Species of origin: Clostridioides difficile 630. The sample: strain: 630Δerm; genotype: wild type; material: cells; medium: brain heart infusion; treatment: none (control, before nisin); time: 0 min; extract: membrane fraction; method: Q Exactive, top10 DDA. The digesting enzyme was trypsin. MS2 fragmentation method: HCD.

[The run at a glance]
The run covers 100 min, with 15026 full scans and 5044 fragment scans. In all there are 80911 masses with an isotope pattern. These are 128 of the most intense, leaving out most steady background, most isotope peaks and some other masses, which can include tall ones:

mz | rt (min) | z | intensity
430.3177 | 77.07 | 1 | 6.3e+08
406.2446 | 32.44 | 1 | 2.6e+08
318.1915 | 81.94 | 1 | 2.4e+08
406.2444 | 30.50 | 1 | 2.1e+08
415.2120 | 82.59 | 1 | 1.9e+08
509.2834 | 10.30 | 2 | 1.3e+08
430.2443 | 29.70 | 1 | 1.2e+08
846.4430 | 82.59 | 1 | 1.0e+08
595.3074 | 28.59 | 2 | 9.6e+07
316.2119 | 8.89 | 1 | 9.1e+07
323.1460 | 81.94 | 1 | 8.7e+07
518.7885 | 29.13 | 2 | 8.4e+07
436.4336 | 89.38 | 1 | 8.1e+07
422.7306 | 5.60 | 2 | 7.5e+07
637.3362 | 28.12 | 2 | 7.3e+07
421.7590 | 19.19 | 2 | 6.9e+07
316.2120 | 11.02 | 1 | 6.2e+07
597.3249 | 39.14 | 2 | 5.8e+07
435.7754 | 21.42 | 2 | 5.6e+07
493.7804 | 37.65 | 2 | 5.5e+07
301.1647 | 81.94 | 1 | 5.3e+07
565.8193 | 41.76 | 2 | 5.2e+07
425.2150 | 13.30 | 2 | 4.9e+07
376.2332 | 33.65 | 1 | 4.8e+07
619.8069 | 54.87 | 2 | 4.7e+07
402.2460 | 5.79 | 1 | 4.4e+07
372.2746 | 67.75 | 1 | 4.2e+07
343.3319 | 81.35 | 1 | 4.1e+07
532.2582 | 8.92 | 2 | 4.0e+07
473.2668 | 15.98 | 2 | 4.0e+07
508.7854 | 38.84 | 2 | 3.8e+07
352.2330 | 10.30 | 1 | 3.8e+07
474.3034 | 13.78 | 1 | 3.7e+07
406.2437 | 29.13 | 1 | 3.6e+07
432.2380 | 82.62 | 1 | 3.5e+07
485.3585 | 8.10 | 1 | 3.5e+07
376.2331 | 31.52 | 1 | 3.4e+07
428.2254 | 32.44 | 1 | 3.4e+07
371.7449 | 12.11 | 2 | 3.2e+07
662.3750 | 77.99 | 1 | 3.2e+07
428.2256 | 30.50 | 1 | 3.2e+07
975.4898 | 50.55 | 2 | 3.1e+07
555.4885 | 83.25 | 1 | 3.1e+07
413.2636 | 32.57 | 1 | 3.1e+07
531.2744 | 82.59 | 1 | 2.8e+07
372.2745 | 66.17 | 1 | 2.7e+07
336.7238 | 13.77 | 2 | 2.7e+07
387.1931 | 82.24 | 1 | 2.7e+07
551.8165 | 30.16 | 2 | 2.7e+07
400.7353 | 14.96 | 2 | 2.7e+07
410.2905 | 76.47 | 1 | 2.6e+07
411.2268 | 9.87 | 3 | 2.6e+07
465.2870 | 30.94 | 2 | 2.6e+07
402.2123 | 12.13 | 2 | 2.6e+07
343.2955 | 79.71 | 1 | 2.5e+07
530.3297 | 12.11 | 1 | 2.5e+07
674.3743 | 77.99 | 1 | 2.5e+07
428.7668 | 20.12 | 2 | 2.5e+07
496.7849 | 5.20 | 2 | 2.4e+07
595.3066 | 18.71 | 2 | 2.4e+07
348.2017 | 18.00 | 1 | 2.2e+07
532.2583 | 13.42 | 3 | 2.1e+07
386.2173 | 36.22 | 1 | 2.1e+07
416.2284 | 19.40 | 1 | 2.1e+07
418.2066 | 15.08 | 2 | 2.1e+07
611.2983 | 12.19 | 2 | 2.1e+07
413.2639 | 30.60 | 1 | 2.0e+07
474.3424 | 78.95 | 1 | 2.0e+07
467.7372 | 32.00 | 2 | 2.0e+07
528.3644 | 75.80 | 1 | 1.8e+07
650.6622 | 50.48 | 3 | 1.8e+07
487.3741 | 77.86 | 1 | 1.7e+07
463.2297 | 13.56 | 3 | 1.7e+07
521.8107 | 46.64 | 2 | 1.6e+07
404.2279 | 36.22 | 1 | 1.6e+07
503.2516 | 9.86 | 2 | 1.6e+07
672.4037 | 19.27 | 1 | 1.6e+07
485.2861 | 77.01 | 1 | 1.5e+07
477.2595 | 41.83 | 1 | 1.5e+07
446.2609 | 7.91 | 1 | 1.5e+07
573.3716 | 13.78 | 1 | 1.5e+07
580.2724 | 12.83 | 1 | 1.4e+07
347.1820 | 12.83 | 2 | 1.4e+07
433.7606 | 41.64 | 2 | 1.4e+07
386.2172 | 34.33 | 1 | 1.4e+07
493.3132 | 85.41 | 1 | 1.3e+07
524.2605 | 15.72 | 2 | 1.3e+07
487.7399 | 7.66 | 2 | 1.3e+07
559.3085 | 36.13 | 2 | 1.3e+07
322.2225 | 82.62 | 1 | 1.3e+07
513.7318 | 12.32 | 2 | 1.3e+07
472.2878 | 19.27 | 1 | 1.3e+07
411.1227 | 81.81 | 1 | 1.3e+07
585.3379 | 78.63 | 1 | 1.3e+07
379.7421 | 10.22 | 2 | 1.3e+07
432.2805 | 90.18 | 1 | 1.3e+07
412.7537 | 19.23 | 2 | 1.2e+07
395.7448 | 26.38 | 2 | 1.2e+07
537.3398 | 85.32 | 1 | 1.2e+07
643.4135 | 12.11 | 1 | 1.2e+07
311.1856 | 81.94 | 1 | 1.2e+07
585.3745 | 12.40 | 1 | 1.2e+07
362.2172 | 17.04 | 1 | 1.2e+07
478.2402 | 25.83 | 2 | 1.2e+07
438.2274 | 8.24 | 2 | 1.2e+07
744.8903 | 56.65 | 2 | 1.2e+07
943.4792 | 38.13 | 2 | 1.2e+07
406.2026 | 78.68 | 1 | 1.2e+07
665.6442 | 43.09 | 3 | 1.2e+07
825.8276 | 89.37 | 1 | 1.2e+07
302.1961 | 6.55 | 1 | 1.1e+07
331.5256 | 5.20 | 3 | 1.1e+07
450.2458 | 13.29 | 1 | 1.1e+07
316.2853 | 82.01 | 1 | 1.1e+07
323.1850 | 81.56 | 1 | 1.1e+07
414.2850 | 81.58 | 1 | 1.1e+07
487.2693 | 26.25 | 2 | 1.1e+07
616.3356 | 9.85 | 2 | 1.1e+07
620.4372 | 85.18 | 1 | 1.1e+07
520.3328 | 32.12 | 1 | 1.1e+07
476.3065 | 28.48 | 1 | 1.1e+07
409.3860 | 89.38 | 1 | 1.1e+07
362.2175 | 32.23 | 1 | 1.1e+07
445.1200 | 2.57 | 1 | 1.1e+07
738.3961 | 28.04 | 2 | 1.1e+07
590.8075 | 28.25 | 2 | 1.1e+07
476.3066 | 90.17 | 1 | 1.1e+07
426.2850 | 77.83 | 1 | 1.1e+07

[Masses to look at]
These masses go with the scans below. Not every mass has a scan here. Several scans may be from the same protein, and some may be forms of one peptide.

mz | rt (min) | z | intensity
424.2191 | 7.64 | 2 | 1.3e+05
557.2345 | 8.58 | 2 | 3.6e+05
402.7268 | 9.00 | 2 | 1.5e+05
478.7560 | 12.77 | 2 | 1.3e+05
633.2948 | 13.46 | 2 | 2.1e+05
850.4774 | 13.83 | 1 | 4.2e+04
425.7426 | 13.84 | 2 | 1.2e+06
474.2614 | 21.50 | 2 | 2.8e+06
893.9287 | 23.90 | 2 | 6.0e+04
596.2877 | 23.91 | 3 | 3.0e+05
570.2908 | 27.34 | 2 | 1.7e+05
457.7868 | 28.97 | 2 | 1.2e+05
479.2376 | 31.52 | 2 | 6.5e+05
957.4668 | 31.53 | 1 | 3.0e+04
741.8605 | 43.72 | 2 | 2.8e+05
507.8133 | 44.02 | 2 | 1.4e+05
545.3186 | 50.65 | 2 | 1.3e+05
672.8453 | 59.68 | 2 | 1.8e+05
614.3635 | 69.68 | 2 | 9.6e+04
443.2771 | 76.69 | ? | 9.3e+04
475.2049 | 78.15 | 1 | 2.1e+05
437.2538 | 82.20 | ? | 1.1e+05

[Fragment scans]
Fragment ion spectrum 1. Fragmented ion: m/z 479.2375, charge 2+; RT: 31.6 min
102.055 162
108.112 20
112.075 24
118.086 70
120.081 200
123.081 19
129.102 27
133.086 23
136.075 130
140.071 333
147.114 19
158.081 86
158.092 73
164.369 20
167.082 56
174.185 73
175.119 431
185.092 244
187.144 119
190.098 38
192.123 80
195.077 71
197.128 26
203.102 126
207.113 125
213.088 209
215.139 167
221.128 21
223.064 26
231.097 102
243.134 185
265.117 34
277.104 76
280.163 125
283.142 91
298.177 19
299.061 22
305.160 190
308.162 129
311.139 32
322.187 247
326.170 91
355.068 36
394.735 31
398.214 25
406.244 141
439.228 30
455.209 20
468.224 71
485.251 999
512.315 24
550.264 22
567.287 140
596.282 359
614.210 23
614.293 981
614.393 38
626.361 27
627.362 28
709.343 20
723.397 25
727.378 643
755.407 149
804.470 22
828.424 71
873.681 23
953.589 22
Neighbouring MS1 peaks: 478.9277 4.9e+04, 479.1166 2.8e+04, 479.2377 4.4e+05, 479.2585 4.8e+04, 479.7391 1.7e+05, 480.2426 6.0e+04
Sequences that fit: {"ETLEYFR": "99%"}
Protein: Uncharacterized protein (CD630_23660, Q185N8)
Fragment annotation: 102.06 = a1, 120.08 = imm F, 136.08 = imm Y, 158.09 = y1-NH3, 175.12 = y1, 187.14 = int. TL-CO, 197.13 = int. TL-H2O, 203.10 = a2, 213.09 = b2-H2O, 215.14 = int. TL, 231.10 = b2, 243.13 = int. LE, 283.14 = int. YF-CO, 305.16 = y2-NH3, 311.14 = int. YF, 322.19 = y2, 326.17 = b3-H2O, 455.21 = b4-H2O, 468.22 = y3-NH3, 485.25 = y3, 596.28 = y4-H2O, 614.29 = y4, 727.38 = y5, 828.42 = y6

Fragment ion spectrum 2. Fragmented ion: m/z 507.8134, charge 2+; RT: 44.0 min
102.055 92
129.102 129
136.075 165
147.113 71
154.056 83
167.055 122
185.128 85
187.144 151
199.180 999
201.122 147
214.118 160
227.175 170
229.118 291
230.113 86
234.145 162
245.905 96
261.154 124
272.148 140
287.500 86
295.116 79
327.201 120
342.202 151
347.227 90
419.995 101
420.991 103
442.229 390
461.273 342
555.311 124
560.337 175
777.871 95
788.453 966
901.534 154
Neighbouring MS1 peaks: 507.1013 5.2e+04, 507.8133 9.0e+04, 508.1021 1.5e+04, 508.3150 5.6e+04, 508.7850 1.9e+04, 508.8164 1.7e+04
Sequences that fit: {"ILDIVNISK": "99%"}
Protein: Flagellar protein FliZ (fliZ, Q18D02)
Fragment annotation: 129.10 = y1-H2O, 147.11 = y1, 199.18 = a2, 201.12 = int. IS, 214.12 = int. VN, 227.18 = b2, 229.12 = int. LD, 234.15 = y2, 327.20 = int. IVN, 342.20 = b3, 347.23 = y3, 442.23 = int. DIVN, 461.27 = y4, 560.34 = y5, 788.45 = y7, 901.53 = y8

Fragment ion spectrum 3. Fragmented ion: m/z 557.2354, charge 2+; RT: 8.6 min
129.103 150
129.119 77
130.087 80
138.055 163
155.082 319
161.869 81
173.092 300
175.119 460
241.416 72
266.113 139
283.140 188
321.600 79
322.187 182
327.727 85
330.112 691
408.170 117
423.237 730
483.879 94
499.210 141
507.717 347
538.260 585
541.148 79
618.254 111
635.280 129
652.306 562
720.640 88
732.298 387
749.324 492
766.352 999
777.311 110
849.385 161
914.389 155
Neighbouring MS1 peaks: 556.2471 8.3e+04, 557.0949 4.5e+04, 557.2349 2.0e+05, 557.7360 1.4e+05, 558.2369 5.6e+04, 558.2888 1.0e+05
Sequences that fit: {"EAM(ox)NNDTFR": "99%"}
Protein: serine-type D-Ala-D-Ala carboxypeptidase (dacF1, Q182I4)
Fragment annotation: 173.09 = a2, 175.12 = y1, 322.19 = y2, 330.11 = b3-H2O, 423.24 = y3, 538.26 = y4, 635.28 = y5-NH3, 652.31 = y5, 749.32 = y6-NH3, 766.35 = y6, 849.39 = y7-CH4SO

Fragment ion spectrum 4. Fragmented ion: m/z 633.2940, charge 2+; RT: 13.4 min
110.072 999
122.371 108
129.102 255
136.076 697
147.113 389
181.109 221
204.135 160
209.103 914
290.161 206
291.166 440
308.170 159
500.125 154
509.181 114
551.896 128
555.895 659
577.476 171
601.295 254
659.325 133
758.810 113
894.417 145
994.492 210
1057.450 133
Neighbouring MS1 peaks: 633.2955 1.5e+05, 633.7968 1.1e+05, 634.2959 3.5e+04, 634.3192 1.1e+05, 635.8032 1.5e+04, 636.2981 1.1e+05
Sequences that fit: {"HAVLM(ox)DYESGK": "75%"}
Protein: serine-type D-Ala-D-Ala carboxypeptidase (dacF1, Q182I4), if the peptide is right
Fragment annotation: 110.07 = imm H, 129.10 = y1-H2O, 136.08 = imm Y, 147.11 = y1, 181.11 = a2, 204.14 = y2, 209.10 = b2, 290.16 = b3-H2O, 291.17 = y3, 308.17 = b3, 601.30 = precursor-CH4SO^2+, 894.42 = y8-CH4SO

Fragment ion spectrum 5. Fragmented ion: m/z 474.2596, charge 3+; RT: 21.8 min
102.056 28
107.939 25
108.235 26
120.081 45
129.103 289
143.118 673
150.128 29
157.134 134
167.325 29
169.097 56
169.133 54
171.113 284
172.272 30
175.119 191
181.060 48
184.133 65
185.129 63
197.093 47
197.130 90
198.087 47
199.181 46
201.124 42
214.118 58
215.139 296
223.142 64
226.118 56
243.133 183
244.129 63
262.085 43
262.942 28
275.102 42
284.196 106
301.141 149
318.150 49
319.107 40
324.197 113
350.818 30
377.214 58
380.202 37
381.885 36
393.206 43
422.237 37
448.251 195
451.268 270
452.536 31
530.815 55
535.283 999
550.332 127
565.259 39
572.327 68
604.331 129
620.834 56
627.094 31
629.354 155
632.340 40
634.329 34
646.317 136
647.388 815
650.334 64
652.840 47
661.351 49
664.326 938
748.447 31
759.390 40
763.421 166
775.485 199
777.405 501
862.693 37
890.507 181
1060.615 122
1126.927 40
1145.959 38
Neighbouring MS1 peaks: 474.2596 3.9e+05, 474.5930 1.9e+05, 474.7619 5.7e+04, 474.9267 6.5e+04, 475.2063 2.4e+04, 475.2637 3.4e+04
Sequences that fit: {"VNM(ox)GLDKPVYIR": "99%"}
Protein: ABC-type transport system, oligopeptide-family permease protein (appB, Q183A7)
Fragment annotation: 175.12 = y1, 197.09 = b2-NH3, 214.12 = b2, 318.15 = int. M(ox)GL, 319.11 = int. NM(ox)G, 324.20 = y5^2+, 451.27 = y3, 530.82 = y9^2+, 550.33 = y4, 572.33 = y10-CH4SO^2+, 604.33 = y10^2+, 629.35 = y11-CH4SO^2+, 647.39 = y5, 652.84 = y11-NH3^2+, 661.35 = y11^2+, 775.49 = y6, 890.51 = y7, 1060.62 = y9
Looks chimeric with: GLLESATTR (2+, m/z 474.26): 171.11 = b2, 284.20 = b3, 377.21 = y3, 448.25 = y4, 535.28 = y5, 664.33 = y6

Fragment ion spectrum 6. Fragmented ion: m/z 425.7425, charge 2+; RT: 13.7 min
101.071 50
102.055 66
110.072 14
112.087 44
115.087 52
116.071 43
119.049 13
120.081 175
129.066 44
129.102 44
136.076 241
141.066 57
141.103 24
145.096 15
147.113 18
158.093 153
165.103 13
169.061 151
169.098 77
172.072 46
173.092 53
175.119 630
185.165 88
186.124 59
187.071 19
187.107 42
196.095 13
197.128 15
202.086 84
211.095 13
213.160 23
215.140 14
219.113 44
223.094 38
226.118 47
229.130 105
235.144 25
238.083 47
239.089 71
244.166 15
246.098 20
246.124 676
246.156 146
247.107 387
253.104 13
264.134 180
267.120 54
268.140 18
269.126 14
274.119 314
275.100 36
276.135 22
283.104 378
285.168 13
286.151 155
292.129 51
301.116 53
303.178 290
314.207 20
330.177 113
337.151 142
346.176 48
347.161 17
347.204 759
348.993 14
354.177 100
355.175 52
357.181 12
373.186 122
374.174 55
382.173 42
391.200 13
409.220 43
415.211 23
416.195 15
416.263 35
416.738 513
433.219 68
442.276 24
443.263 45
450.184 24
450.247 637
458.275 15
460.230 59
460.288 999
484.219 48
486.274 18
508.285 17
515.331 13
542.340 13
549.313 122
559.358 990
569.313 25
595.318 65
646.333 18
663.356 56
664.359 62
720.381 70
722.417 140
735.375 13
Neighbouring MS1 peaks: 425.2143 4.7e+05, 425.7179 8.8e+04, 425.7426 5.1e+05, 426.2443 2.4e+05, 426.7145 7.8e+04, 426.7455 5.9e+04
Sequences that fit: {"QYVITAR": "99%"}
Protein: ABC-type transport system, oligopeptide-family permease protein (appB, Q183A7)
Fragment annotation: 101.07 = a1, 112.09 = imm R-NH3, 136.08 = imm Y, 145.10 = int. TA-CO, 158.09 = y1-NH3, 173.09 = int. TA, 175.12 = y1, 185.17 = int. VI-CO, 197.13 = int. IT-H2O, 213.16 = int. VI, 215.14 = int. IT, 229.13 = y2-NH3, 246.16 = y2, 264.13 = a2, 274.12 = b2-H2O, 275.10 = b2-NH3, 292.13 = b2, 314.21 = int. VIT, 330.18 = y3-NH3, 347.20 = y3, 373.19 = b3-H2O, 374.17 = b3-NH3, 391.20 = b3, 416.74 = precursor-H2O^2+, 442.28 = y4-H2O, 443.26 = y4-NH3, 460.29 = y4, 486.27 = b4-H2O, 559.36 = y5, 722.42 = y6
Looks chimeric with: EGNVFQR (2+, m/z 425.21): 187.07 = b2, 301.12 = b3, 303.18 = y2, 450.25 = y3, 549.31 = y4, 663.36 = y5, 720.38 = y6

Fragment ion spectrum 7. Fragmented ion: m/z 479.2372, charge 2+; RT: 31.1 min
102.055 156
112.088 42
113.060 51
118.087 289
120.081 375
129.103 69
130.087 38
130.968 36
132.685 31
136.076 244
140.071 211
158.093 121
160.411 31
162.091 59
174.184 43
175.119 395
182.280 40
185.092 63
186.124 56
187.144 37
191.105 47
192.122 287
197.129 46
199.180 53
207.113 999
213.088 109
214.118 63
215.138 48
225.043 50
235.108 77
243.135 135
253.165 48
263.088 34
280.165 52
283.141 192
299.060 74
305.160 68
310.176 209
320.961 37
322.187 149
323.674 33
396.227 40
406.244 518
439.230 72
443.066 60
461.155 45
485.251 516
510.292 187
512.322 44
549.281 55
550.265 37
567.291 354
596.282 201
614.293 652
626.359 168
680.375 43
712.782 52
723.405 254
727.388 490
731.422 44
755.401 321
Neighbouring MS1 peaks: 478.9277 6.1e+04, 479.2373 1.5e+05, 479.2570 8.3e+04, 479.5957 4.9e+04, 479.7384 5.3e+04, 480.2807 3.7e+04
The same precursor as scan 1. The peaks in common include scan 1's y1, y2, y3 and y4.
Sequences that fit: {"ETLEYFR": "99%"}
Protein: Uncharacterized protein (CD630_23660, Q185N8)
Fragment annotation: 102.06 = a1, 112.09 = imm R-NH3, 120.08 = imm F, 136.08 = imm Y, 158.09 = y1-NH3, 175.12 = y1, 213.09 = b2-H2O, 305.16 = y2-NH3, 322.19 = y2, 485.25 = y3, 596.28 = y4-H2O, 614.29 = y4

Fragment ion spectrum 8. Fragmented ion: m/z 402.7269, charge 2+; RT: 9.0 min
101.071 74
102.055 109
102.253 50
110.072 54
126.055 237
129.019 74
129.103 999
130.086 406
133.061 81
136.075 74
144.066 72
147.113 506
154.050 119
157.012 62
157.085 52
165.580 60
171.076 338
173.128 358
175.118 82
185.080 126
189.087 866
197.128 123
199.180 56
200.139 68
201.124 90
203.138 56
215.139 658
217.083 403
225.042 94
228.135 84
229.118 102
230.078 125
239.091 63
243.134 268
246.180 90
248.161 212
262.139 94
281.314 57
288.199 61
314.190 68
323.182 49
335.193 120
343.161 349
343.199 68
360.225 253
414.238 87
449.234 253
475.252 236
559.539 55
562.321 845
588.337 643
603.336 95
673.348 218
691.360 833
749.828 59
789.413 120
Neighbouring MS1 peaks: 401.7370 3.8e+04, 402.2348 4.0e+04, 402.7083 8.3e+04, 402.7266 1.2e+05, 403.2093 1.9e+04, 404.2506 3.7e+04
Sequences that fit: {"IEINSTK": "99%"}
Protein: Division initiation protein (CD630_26490, Q182Y3)
Fragment annotation: 102.06 = imm E, 129.10 = y1-H2O, 130.09 = y1-NH3, 147.11 = y1, 215.14 = a2, 243.13 = b2, 248.16 = y2, 335.19 = y3, 449.23 = y4, 562.32 = y5, 673.35 = y6-H2O, 691.36 = y6

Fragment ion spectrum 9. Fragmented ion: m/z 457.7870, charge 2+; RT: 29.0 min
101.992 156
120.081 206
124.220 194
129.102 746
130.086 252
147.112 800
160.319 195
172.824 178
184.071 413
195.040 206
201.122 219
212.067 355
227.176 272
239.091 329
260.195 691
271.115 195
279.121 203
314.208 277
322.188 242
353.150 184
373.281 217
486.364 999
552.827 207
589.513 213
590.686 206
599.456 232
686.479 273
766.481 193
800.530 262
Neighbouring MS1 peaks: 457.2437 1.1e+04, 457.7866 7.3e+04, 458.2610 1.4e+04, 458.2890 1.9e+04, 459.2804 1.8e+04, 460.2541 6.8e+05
Sequences that fit: {"NNSIIILK": "99%"}
Protein: Flagellar protein FliZ (fliZ, Q18D02)
Fragment annotation: 129.10 = y1-H2O, 130.09 = y1-NH3, 147.11 = y1, 201.12 = int. SI, 212.07 = b2-NH3, 227.18 = int. II, 260.20 = y2, 314.21 = int. SII, 373.28 = y3, 486.36 = y4, 686.48 = y6, 800.53 = y7

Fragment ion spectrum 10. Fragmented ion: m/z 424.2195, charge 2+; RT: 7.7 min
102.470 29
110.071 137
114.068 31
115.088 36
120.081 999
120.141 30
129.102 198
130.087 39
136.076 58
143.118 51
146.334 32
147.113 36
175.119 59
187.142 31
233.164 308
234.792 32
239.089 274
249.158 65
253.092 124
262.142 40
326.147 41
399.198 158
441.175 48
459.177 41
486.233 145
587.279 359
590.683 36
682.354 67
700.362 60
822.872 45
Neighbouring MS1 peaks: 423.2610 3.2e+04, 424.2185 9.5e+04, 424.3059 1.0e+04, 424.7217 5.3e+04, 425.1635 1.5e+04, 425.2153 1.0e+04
Sequences that fit: {"FLTSHDK": "99%"}
Protein: serine-type D-Ala-D-Ala carboxypeptidase (dacF1, Q182I4)
Fragment annotation: 110.07 = imm H, 120.08 = imm F, 129.10 = y1-H2O, 130.09 = y1-NH3, 147.11 = y1, 233.16 = a2, 253.09 = int. HD, 262.14 = y2, 326.15 = int. TSH, 399.20 = y3, 441.18 = int. TSHD, 486.23 = y4, 587.28 = y5, 682.35 = y6-H2O, 700.36 = y6

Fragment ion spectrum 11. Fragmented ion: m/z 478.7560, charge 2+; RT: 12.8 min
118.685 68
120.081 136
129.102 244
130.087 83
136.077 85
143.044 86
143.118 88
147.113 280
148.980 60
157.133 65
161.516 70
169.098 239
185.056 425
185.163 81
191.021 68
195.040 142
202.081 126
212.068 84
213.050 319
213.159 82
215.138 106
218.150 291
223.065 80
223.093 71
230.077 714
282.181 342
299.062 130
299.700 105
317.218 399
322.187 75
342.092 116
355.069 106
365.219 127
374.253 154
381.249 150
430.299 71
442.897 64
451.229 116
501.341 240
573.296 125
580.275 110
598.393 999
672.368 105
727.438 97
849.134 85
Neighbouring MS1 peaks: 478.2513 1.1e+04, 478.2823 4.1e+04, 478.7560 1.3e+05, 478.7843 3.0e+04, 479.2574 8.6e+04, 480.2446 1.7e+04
Sequences that fit: {"DNEPAIVAK": "99%"}
Protein: serine-type D-Ala-D-Ala carboxypeptidase (dacF1, Q182I4)
Fragment annotation: 129.10 = y1-H2O, 130.09 = y1-NH3, 147.11 = y1, 169.10 = int. PA, 185.16 = int. IV-CO, 202.08 = a2, 212.07 = b2-H2O, 213.05 = b2-NH3, 213.16 = int. IV, 218.15 = y2, 230.08 = b2, 282.18 = int. PAI, 299.70 = y6^2+, 317.22 = y3, 342.09 = b3-NH3, 381.25 = int. PAIV, 430.30 = y4, 501.34 = y5, 598.39 = y6, 727.44 = y7

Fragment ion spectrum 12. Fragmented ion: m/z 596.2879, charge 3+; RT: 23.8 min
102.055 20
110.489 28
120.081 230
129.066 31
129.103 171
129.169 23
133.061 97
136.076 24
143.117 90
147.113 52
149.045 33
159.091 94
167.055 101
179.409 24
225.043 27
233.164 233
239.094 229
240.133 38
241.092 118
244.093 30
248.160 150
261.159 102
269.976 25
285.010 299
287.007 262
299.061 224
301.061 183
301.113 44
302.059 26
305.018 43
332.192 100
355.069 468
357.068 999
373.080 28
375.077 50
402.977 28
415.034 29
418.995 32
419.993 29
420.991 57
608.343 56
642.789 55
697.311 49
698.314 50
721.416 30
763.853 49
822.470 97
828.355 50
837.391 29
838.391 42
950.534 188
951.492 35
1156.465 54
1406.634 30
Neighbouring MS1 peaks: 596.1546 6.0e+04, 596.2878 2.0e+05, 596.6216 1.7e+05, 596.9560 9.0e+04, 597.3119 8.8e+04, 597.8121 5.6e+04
Sequences that fit: {"IFLEKDESQGNYDTK": "99%"}
Protein: serine-type D-Ala-D-Ala carboxypeptidase (dacF1, Q182I4)
Fragment annotation: 102.06 = imm E, 120.08 = imm F, 129.10 = y1-H2O, 136.08 = imm Y, 147.11 = y1, 233.16 = a2, 248.16 = y2, 261.16 = b2, 642.79 = y11^2+, 697.31 = y6, 698.31 = y12-H2O^2+, 763.85 = y13^2+, 837.39 = y14^2+, 1156.47 = y10

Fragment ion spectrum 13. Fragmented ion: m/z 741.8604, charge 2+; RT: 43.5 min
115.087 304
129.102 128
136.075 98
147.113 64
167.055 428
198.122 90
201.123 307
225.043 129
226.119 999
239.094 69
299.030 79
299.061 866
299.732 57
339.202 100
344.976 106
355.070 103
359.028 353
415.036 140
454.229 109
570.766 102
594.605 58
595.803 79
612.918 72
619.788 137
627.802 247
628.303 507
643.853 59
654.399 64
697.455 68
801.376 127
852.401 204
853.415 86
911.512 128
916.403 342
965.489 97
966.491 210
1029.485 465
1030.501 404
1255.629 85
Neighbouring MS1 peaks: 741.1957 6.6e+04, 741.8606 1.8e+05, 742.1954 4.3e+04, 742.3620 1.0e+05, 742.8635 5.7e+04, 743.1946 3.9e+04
Sequences that fit: {"DLPQIDGSSM(ox)YLK": "90%"}
Protein: serine-type D-Ala-D-Ala carboxypeptidase (dacF1, Q182I4)
Fragment annotation: 129.10 = y1-H2O, 136.08 = imm Y, 147.11 = y1, 201.12 = a2, 339.20 = int. LPQ, 454.23 = b4, 570.77 = y10-NH3^2+, 595.80 = y11-CH4SO^2+, 627.80 = y11^2+, 801.38 = y7, 852.40 = y8-CH4SO, 916.40 = y8, 965.49 = y9-CH4SO, 1029.49 = y9

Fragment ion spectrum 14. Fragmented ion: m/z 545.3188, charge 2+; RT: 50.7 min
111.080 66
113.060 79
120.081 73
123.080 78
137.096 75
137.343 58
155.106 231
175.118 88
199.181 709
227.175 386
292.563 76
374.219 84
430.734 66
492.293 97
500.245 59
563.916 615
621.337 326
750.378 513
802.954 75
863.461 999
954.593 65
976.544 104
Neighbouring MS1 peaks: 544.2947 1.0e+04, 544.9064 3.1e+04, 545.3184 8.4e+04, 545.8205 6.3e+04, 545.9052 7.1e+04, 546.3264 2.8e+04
Sequences that fit: {"ILLEEGFIR": "99%"}
Protein: Small ribosomal subunit protein uS8 (rpsH, Q18CH0)
Fragment annotation: 120.08 = imm F, 175.12 = y1, 199.18 = a2, 227.18 = b2, 492.29 = y4, 621.34 = y5, 750.38 = y6, 863.46 = y7, 976.54 = y8

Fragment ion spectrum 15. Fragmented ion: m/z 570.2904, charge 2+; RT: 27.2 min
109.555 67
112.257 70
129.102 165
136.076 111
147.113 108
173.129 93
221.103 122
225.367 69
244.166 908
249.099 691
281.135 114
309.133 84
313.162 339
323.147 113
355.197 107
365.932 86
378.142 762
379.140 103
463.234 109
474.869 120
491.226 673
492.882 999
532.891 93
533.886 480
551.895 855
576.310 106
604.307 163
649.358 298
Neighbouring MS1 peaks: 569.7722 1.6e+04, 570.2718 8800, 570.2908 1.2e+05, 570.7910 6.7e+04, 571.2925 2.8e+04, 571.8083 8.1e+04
Sequences that fit: {"(pyro)-QHELIYEPK": "99%"}
Protein: serine-type D-Ala-D-Ala carboxypeptidase (dacF1, Q182I4)
Fragment annotation: 129.10 = y1-H2O, 136.08 = imm Y, 147.11 = y1, 221.10 = a2, 244.17 = y2, 249.10 = b2, 355.20 = y3-H2O, 378.14 = b3, 463.23 = a4, 491.23 = b4, 604.31 = b5, 649.36 = y5

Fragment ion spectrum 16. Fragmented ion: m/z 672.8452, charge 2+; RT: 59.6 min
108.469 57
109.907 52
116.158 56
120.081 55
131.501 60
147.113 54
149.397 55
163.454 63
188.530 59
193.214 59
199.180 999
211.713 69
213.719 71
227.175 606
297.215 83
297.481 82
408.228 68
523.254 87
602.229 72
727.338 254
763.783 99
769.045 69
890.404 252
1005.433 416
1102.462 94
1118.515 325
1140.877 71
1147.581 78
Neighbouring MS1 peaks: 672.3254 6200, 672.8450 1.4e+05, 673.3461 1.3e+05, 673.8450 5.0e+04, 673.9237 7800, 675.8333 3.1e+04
Sequences that fit: {"ILIDYGFDNFK": "99%"}
Protein: serine-type D-Ala-D-Ala carboxypeptidase (dacF1, Q182I4)
Fragment annotation: 120.08 = imm F, 147.11 = y1, 199.18 = a2, 227.18 = b2, 408.23 = y3, 523.25 = y4, 727.34 = y6, 890.40 = y7, 1005.43 = y8, 1118.52 = y9

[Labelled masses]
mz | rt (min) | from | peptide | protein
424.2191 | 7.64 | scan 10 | FLTSHDK | dacF1
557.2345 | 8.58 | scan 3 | EAM(ox)NNDTFR | dacF1
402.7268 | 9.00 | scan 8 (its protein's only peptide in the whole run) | IEINSTK | Division initiation protein (Q182Y3) (rests on one peptide)
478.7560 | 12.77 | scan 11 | DNEPAIVAK | dacF1
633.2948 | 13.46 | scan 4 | HAVLM(ox)DYESGK (uncertain) | dacF1, if the peptide is right
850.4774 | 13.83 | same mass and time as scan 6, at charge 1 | QYVITAR | appB
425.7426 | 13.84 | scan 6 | QYVITAR | appB
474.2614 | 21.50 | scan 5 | VNM(ox)GLDKPVYIR | appB
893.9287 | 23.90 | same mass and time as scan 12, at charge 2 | IFLEKDESQGNYDTK | dacF1
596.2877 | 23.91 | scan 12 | IFLEKDESQGNYDTK | dacF1
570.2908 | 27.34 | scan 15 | (pyro)-QHELIYEPK | dacF1
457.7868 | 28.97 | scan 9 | NNSIIILK | fliZ
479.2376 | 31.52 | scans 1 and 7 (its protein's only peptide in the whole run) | ETLEYFR | Uncharacterized protein (Q185N8) (rests on one peptide)
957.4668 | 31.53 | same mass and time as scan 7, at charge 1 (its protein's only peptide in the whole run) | ETLEYFR | Uncharacterized protein (Q185N8) (rests on one peptide)
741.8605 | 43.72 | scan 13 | DLPQIDGSSM(ox)YLK | dacF1
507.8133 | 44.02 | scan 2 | ILDIVNISK | fliZ
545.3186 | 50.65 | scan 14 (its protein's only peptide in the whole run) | ILLEEGFIR | rpsH (rests on one peptide)
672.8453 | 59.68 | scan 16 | ILIDYGFDNFK | dacF1
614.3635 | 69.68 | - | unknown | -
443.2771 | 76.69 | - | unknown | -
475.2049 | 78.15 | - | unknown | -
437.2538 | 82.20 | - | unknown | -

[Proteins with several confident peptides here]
- Scans 2 and 9: 2 peptides of Flagellar protein FliZ (fliZ, Q18D02). These scans cover residues 41-57 of its 124 residues.
- Scans 3, 10, 11, 12, 13, 15 and 16: 7 peptides of serine-type D-Ala-D-Ala carboxypeptidase (dacF1, Q182I4). These scans cover residues 28-36, 87-99, 179-187, 215-221, 280-290, 311-319 and 324-338 of its 429 residues. Scan 4 may belong here too.
- Scans 5 and 6: 2 peptides of ABC-type transport system, oligopeptide-family permease protein (appB, Q183A7). These scans cover residues 53-64 and 212-218 of its 319 residues.